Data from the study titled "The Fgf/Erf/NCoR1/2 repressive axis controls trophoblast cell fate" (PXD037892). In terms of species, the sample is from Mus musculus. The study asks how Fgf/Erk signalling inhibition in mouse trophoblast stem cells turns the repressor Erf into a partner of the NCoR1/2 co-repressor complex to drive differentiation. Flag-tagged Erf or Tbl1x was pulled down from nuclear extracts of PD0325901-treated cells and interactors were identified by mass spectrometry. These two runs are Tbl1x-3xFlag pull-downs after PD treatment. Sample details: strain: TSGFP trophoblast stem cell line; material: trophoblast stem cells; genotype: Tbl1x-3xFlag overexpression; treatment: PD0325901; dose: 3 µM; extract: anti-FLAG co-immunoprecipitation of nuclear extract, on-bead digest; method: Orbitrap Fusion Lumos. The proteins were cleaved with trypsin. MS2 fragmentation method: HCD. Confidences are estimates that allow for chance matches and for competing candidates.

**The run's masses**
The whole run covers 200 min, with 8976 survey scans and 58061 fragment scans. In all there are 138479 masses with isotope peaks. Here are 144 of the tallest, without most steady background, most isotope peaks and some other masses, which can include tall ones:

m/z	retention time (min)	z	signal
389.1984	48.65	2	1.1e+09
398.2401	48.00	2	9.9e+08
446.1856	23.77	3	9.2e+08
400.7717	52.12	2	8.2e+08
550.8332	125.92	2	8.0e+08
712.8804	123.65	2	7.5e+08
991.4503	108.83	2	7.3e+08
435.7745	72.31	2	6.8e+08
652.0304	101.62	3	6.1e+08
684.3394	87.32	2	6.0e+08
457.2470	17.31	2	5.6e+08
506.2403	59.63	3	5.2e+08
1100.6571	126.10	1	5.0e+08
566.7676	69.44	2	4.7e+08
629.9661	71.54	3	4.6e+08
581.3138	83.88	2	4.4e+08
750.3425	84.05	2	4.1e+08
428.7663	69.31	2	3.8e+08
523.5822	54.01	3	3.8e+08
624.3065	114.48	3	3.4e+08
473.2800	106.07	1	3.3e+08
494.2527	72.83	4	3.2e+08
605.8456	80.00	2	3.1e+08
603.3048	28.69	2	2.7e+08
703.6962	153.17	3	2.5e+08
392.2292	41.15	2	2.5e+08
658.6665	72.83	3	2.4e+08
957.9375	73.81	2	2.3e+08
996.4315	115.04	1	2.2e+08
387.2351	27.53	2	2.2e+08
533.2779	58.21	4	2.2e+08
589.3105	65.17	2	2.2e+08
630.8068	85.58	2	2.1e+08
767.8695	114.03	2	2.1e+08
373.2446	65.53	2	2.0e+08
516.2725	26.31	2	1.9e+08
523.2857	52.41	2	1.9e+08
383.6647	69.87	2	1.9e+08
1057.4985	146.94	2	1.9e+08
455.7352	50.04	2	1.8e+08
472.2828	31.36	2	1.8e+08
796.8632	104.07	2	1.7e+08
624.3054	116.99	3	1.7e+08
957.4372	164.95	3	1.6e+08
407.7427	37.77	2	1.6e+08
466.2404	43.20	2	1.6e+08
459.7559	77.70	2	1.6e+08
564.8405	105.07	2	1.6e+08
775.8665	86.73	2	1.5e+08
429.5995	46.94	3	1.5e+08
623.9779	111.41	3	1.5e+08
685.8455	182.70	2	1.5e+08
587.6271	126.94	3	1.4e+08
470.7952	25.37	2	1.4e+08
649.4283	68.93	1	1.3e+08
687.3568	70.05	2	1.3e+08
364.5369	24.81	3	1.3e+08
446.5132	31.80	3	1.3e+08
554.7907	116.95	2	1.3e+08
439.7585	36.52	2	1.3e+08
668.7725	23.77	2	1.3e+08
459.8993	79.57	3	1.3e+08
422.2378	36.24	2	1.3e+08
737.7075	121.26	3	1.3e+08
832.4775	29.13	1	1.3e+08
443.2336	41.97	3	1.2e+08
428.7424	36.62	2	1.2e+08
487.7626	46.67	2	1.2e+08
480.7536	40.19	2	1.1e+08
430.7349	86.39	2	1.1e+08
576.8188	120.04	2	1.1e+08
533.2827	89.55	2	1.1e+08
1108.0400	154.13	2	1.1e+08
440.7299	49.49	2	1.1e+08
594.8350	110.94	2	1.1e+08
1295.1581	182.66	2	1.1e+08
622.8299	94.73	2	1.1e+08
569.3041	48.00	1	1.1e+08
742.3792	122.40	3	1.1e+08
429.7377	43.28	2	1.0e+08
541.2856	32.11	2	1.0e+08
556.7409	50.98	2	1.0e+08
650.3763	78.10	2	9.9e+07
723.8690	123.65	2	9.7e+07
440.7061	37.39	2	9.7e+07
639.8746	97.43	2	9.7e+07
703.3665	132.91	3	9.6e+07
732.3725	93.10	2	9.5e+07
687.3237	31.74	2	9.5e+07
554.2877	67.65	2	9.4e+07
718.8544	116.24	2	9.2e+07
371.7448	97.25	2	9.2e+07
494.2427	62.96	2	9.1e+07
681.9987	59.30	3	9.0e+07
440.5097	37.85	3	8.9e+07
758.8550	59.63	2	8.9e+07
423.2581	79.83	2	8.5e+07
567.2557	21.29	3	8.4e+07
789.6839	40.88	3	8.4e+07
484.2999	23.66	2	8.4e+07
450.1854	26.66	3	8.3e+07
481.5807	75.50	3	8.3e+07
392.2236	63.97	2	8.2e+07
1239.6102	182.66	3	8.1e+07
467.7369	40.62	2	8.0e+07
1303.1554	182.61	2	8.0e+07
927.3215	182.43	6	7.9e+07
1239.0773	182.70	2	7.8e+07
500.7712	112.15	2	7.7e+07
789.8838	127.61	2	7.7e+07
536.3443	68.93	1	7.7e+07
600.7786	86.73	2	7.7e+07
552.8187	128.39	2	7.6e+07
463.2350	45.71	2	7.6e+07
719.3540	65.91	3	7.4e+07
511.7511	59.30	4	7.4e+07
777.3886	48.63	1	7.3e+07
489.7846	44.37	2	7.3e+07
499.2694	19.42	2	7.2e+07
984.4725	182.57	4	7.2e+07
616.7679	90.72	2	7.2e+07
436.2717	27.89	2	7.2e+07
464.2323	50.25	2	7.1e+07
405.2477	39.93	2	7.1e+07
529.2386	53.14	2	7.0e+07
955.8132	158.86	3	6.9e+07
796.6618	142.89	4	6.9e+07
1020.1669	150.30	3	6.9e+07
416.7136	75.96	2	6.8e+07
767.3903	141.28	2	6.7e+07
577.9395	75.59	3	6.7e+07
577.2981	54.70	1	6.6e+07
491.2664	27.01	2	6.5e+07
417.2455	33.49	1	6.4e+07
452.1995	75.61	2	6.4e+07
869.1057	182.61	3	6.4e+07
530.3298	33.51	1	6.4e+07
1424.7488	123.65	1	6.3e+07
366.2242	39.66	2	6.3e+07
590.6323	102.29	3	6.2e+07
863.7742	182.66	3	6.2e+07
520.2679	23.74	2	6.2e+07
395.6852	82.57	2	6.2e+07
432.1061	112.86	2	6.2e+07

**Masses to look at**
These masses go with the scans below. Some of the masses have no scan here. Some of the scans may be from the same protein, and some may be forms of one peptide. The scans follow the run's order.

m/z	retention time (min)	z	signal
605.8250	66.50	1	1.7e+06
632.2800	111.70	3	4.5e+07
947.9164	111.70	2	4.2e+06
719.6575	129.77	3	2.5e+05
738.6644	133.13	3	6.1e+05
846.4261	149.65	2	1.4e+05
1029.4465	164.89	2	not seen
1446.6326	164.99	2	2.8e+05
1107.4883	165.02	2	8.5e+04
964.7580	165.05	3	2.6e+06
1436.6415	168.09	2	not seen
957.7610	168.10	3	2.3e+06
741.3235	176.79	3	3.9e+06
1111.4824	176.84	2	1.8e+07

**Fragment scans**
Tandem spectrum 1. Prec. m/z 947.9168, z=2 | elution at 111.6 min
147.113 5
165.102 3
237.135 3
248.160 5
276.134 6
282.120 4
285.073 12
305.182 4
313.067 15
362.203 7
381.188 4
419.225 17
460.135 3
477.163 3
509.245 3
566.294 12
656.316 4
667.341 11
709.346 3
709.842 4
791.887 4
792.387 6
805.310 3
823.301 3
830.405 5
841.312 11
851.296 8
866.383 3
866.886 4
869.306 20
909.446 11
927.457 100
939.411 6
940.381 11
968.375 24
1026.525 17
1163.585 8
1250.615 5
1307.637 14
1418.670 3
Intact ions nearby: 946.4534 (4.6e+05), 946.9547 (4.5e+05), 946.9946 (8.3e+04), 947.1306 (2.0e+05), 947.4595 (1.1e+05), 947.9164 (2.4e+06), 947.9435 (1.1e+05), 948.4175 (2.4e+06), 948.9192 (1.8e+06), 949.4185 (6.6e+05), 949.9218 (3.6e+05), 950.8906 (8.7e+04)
Shortlist:
1) YC[Methylthio]FQGSHVPYTFGGGTK, probability 0.99
Protein: a variant or close relative of IgE L chain kappa (A0A0D5ZY64)
Matched peaks: 927.457 y9, 968.375 b8, 869.306 b7, 419.225 y5, 1026.525 y10, 313.067 b2, 1307.637 y13, 285.073 a2, 566.294 y6, 841.312 a7, 667.341 y7, 940.381 a8, 909.446 y9-H2O, 851.296 b7-H2O, 1163.585 y11, 362.203 y4, 792.387 y15++ M+1, 939.411 p-NH3++, 276.134 int FQ, 248.160 y2, 147.113 y1, 830.405 y8, 1250.615 y12, 709.842 y14-NH3++, 381.188 int GSHV, 305.182 y3, 282.120 int GSH, 791.887 y15++, 866.886 y16++ M+1, 1418.670 y14-NH3, 460.135 b3, 866.383 y16++, 237.135 int HV, 709.346 y14-H2O++

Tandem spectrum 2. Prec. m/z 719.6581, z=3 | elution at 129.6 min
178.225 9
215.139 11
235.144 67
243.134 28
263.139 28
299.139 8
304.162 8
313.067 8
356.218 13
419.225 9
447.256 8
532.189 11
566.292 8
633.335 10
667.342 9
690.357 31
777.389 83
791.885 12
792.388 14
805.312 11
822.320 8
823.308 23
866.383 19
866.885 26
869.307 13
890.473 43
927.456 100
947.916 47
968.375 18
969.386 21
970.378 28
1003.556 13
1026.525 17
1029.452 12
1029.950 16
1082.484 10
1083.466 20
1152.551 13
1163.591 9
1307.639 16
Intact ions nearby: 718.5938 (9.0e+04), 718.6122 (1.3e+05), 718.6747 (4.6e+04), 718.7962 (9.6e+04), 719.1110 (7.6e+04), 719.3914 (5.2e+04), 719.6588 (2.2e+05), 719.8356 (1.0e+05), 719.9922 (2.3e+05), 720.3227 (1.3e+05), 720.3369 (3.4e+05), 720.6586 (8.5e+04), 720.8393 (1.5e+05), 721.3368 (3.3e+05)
Relative to scan 1, this peptide measures about 262.13 Da heavier. The peaks in common include scan 1's y6, y7, y9, y10, y11, y13, y15++ and y16++.
Shortlist:
1) VYYC[Methylthio]FQGSHVPYTFGGGTK, probability 0.99
Protein: a variant or close relative of IgE L chain kappa (A0A0D5ZY64)
Matched peaks: 927.456 y9, 235.144 a2, 947.916 y17++, 263.139 b2, 866.885 y16++ M+1, 866.383 y16++, 1026.525 y10, 1307.639 y13, 1029.950 y18++ M+1, 792.388 y15++ M+1, 791.885 y15++, 1029.452 y18++, 419.225 y5, 1163.591 y11, 667.342 y7, 566.292 y6, 313.067 int YC[Methylthio]

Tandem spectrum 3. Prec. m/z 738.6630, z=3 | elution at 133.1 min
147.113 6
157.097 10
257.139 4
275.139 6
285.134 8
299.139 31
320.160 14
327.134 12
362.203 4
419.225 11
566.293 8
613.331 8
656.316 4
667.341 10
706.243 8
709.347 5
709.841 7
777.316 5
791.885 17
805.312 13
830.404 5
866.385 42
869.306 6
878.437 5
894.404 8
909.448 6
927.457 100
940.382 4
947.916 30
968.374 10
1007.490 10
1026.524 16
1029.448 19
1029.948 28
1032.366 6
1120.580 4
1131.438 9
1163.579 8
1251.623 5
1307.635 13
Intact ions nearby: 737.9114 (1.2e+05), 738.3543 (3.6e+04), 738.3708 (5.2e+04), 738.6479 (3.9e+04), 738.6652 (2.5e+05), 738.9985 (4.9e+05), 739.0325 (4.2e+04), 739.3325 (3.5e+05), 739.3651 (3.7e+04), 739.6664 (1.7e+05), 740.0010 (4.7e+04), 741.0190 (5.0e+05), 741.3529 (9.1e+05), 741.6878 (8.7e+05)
Compared with scan 2, the neutral mass is about 57.01 Da heavier. Shared peaks include that scan's y9, y10, y11, y13, y15++, y16++, y17++ and y18++. Shifted by that mass: scan 2's b2 to 320.160 (b3 here).
Shortlist:
1) GVYYC[Methylthio]FQGSHVPYTFGGGTK, probability 0.99
Protein: a variant or close relative of IgE L chain kappa (A0A0D5ZY64)
Matched peaks: 927.457 y9, 866.385 y16++, 299.139 int YY-CO, 947.916 y17++, 1029.948 y18++ M+1, 1029.448 y18++, 791.885 y15++, 1026.524 y10, 320.160 b3, 1307.635 y13, 327.134 int YY, 419.225 y5, 667.341 y7, 157.097 b2, 566.293 y6, 1163.579 y11, 709.841 y14-NH3++, 275.139 y6-NH3++, 909.448 y9-H2O, 147.113 y1, 709.347 y14-H2O++, 830.404 y8, 362.203 y4

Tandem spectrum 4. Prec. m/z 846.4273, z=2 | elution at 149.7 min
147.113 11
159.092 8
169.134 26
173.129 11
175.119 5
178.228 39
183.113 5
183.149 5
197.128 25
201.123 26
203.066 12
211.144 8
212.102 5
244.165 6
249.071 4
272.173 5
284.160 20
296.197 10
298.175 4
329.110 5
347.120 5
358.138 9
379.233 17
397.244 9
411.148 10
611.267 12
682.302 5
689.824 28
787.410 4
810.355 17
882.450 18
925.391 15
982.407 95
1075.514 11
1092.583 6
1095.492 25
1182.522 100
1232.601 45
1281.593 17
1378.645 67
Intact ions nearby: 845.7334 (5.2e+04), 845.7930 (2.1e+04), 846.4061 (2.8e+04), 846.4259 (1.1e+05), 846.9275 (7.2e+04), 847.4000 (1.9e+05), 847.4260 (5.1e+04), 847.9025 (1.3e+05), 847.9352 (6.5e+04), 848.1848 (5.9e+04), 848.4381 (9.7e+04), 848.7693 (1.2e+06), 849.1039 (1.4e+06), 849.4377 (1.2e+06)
Shortlist:
1) LSLPVSLGDQASISC[Methylthio]R, probability 0.99
Protein: IgE L chain kappa (A0A0D5ZY64)
Matched peaks: 1182.522 y11, 982.407 y9, 1378.645 y13, 689.824 y13++, 169.134 int PV-CO, 201.123 b2, 197.128 int PV, 1095.492 y10, 284.160 int PVS, 1281.593 y12, 810.355 y7, 925.391 y8, 611.267 y5, 173.129 a2, 411.148 y3, 296.197 b3-H2O, 397.244 int SLPV, 211.144 int LP, 682.302 y6, 175.119 y1, 183.113 b2-H2O, 183.149 int LP-CO, 298.175 int SLP

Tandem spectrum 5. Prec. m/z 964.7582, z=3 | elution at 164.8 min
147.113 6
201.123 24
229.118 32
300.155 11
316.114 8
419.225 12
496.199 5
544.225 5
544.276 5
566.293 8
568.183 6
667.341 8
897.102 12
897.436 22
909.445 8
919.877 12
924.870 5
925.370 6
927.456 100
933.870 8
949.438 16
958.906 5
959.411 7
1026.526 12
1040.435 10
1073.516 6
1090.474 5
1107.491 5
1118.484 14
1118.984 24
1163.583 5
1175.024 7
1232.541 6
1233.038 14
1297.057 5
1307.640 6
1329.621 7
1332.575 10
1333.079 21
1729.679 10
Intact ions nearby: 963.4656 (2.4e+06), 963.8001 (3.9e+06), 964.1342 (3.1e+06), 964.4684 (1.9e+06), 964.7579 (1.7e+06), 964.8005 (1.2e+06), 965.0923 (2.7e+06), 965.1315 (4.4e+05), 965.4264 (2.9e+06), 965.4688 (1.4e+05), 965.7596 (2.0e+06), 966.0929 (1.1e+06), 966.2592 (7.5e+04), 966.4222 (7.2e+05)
Shortlist: no reliable match

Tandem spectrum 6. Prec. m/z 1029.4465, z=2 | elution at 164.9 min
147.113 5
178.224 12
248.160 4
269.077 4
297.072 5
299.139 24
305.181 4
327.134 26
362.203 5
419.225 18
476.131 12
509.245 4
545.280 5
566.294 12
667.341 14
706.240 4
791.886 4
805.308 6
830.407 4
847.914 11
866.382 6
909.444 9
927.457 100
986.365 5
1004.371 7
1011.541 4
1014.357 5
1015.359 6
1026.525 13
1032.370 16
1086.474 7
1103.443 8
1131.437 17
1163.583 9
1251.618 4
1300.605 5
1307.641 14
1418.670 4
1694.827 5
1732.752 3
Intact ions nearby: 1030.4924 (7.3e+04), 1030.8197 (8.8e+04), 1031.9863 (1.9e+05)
Relative to scan 2, the neutral mass is about 99.07 Da lighter. Recurring here: scan 2's y6, y7, y9, y10, y11, y13, y15++ and y16++.
Shortlist:
1) YYC[Methylthio]FQGSHVPYTFGGGTK, probability 0.99
Protein: a variant or close relative of IgE L chain kappa (A0A0D5ZY64)
Matched peaks: 927.457 y9, 327.134 b2, 299.139 a2, 419.225 y5, 1131.437 b9, 1032.370 b8, 1307.641 y13, 667.341 y7, 1026.525 y10, 566.294 y6, 476.131 b3, 909.444 y9-H2O, 1163.583 y11, 1103.443 a9, 1004.371 a8, 866.382 y16++, 1015.359 b8-H2O M+1, 147.113 y1, 362.203 y4, 297.072 int C[Methylthio]F, 1014.357 b8-H2O, 269.077 int C[Methylthio]F-CO, 791.886 y15++, 248.160 y2, 1418.670 y14-NH3, 305.181 y3, 830.407 y8

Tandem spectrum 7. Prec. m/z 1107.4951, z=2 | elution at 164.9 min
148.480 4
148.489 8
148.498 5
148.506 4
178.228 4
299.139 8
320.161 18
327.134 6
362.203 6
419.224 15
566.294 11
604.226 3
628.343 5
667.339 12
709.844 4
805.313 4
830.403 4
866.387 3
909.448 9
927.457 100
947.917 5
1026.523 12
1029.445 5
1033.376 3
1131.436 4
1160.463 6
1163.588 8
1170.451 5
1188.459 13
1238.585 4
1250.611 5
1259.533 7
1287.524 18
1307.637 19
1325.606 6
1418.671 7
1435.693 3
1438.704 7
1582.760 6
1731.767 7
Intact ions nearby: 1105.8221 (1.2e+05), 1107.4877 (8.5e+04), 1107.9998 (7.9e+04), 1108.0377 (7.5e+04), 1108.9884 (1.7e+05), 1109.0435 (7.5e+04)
Same neutral mass as scan 3, in a different charge state, but 32 min later. Shared peaks include scan 3's y8, y9, y10, y11, y13, y16++, y17++ and y18++.
Shortlist:
1) GVYYC[Methylthio]FQGSHVPYTFGGGTK, probability 0.99
Protein: a variant or close relative of IgE L chain kappa (A0A0D5ZY64)
Matched peaks: 927.457 y9, 1307.637 y13, 1287.524 b11, 320.161 b3, 419.224 y5, 1188.459 b10, 1026.523 y10, 667.339 y7, 566.294 y6, 909.448 y9-H2O, 1163.588 y11, 299.139 int YY-CO, 1418.671 y14-NH3, 1259.533 a11, 1731.767 y16, 1582.760 y15, 1160.463 a10, 327.134 int YY, 362.203 y4, 1170.451 b10-H2O, 1250.611 y12, 947.917 y17++, 1029.445 y18++, 830.403 y8, 709.844 y14-NH3++, 1435.693 y14, 866.387 y16++

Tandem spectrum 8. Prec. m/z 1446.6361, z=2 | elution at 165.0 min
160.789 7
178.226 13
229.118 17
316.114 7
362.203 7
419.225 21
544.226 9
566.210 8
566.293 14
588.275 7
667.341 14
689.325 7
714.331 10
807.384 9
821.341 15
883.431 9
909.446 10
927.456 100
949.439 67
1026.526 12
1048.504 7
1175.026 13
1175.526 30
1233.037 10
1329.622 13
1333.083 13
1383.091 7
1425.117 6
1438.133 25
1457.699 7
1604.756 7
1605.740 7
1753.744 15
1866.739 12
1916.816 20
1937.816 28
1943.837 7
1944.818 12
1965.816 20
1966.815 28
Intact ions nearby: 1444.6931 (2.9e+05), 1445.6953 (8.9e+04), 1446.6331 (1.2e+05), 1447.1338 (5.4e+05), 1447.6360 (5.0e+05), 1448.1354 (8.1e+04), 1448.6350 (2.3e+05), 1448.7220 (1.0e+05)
Shortlist: no peptide assigned

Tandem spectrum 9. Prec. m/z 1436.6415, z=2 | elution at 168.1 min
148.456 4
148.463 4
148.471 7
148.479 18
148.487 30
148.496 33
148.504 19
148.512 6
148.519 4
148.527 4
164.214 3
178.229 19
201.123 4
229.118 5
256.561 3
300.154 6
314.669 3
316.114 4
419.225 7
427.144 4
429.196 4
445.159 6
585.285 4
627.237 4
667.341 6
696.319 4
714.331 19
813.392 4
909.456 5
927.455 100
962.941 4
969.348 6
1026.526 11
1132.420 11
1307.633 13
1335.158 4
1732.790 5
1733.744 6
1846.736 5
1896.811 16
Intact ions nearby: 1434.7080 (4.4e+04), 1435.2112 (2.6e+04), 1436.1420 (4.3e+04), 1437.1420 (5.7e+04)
Shortlist:
1) VEAEDLGVYYC[Trioxidation]FQGSHVPYTFGGGTK, probability 0.40
Protein: a variant or close relative of IgE L chain kappa (A0A0D5ZY64), if the peptide is right
Matched peaks: 927.455 y9, 714.331 b7, 1896.811 y17, 1307.633 y13, 1026.526 y10, 419.225 y5, 1733.744 y16, 300.154 b3, 667.341 y7, 909.456 y9-H2O, 1846.736 b16, 229.118 b2, 316.114 int AED, 201.123 a2, 813.392 b8, 696.319 b7-H2O, 429.196 b4

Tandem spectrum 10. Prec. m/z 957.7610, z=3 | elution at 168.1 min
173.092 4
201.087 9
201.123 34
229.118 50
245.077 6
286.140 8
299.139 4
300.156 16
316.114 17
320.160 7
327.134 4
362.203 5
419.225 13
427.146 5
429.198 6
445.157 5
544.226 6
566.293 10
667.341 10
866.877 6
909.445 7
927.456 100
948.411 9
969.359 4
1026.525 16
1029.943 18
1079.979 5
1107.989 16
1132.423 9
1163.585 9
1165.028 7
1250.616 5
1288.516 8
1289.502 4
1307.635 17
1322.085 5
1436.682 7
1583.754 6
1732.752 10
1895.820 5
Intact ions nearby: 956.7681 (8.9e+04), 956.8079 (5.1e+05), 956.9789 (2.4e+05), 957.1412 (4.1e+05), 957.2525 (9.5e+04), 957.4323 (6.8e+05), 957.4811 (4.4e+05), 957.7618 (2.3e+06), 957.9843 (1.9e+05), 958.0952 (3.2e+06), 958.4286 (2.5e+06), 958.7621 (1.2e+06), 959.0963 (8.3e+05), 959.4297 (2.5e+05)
Against scan 7, the neutral mass is about 657.29 Da heavier. Shared peaks include scan 7's y5, y6, y7, y9, y10, y11, y12 and y13.
Shortlist:
1) VEAEDLGVYYC[Methylthio]FQ[Deamidated]GSHVPYTFGGGTK, probability 0.99
Protein: a variant or close relative of IgE L chain kappa (A0A0D5ZY64)
Matched peaks: 927.456 y9, 229.118 b2, 201.123 a2, 1029.943 y18++, 1307.635 y13, 316.114 int AED, 1107.989 y20++, 1026.525 y10, 300.156 b3, 419.225 y5, 667.341 y7, 566.293 y6, 1732.752 y16, 1163.585 y11, 201.087 int EA, 948.411 y17++, 1288.516 b11, 286.140 int DLG, 909.445 y9-H2O, 1436.682 y14, 320.160 int GVY, 1583.754 y15, 245.077 int ED, 429.198 b4, 866.877 y16++, 544.226 b5, 1250.616 y12, 362.203 y4, 1895.820 y17, 445.157 int EAED, 1322.085 y24++, 173.092 y4-NH3++, 327.134 int YY, 299.139 int YY-CO

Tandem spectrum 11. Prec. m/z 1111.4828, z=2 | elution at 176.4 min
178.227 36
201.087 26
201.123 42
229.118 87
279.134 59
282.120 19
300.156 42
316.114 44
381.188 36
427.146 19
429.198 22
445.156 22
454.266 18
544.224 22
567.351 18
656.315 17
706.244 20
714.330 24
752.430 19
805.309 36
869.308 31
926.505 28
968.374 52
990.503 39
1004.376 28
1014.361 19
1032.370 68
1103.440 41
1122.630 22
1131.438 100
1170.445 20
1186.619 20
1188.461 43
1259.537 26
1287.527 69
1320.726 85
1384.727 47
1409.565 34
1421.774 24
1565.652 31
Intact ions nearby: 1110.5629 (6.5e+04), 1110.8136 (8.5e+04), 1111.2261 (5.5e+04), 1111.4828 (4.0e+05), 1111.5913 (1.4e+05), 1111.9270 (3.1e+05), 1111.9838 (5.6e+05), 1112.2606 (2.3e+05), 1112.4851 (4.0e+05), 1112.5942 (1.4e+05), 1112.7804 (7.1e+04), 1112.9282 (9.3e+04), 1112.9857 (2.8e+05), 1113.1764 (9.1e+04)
Against scan 10, the neutral mass is about 649.31 Da lighter. Recurring here: scan 10's b2, b3, b4 and b5.
Shortlist:
1) VEAEDLGVYYC[Methylthio]FQGSHVPY, probability 0.90
Protein: a variant or close relative of IgE L chain kappa (A0A0D5ZY64)
Matched peaks: 229.118 b2, 279.134 y2, 316.114 int AED, 201.123 a2, 300.156 b3, 381.188 int GSHV, 1409.565 y11, 1565.652 y13, 714.330 b7, 429.198 b4, 544.224 b5, 445.156 int EAED, 282.120 int GSH

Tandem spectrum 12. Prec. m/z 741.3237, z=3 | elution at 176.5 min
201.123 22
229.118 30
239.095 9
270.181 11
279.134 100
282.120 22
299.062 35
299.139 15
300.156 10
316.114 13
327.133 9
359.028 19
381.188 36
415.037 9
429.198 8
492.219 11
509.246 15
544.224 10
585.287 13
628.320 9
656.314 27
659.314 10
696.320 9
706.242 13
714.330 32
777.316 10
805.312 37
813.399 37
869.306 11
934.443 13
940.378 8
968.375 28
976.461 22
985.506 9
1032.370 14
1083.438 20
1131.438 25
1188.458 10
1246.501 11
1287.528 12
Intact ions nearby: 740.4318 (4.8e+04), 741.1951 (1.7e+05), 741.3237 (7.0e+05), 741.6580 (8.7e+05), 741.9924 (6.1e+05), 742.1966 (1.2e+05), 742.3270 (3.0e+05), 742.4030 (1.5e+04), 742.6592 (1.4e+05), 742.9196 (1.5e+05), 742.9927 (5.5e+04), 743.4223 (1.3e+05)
Same neutral mass as scan 11, in a different charge state and at about the same time. Recurring here: scan 11's b2, b3, b4, b5, b7 and y2.
Shortlist:
1) VEAEDLGVYYC[Methylthio]FQGSHVPY, probability 0.99
Protein: a variant or close relative of IgE L chain kappa (A0A0D5ZY64)
Matched peaks: 279.134 y2, 813.399 b8, 381.188 int GSHV, 714.330 b7, 229.118 b2, 201.123 a2, 976.461 b9, 282.120 int GSH, 1083.438 y9, 299.139 int YY-CO, 934.443 y8, 316.114 int AED, 1246.501 y10, 270.181 int LGV, 544.224 b5, 659.314 y6, 300.156 b3, 696.320 b7-H2O, 327.133 int YY, 429.198 b4

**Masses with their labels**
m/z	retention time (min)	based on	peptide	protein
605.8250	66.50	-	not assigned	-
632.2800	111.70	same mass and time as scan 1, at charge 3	YC[Methylthio]FQGSHVPYTFGGGTK	a variant or close relative of IgE L chain kappa (A0A0D5ZY64)
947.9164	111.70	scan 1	YC[Methylthio]FQGSHVPYTFGGGTK	a variant or close relative of IgE L chain kappa (A0A0D5ZY64)
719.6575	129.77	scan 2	VYYC[Methylthio]FQGSHVPYTFGGGTK	a variant or close relative of IgE L chain kappa (A0A0D5ZY64)
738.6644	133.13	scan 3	GVYYC[Methylthio]FQGSHVPYTFGGGTK	a variant or close relative of IgE L chain kappa (A0A0D5ZY64)
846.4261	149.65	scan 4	LSLPVSLGDQASISC[Methylthio]R	IgE L chain kappa (A0A0D5ZY64)
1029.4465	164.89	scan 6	YYC[Methylthio]FQGSHVPYTFGGGTK	a variant or close relative of IgE L chain kappa (A0A0D5ZY64)
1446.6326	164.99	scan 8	not assigned	-
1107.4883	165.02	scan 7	GVYYC[Methylthio]FQGSHVPYTFGGGTK	a variant or close relative of IgE L chain kappa (A0A0D5ZY64)
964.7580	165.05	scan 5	not assigned	-
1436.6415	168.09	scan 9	VEAEDLGVYYC[Trioxidation]FQGSHVPYTFGGGTK (only a guess)	a variant or close relative of IgE L chain kappa (A0A0D5ZY64), if the peptide is right
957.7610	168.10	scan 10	VEAEDLGVYYC[Methylthio]FQ[Deamidated]GSHVPYTFGGGTK	a variant or close relative of IgE L chain kappa (A0A0D5ZY64)
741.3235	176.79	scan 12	VEAEDLGVYYC[Methylthio]FQGSHVPY	a variant or close relative of IgE L chain kappa (A0A0D5ZY64)
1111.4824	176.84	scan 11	VEAEDLGVYYC[Methylthio]FQGSHVPY	a variant or close relative of IgE L chain kappa (A0A0D5ZY64)

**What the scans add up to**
- Scans 1, 2, 3, 4, 6, 7, 10, 11 and 12: 7 peptides of IgE L chain kappa (A0A0D5ZY64) or of its close relatives. Scan 9 may belong here too.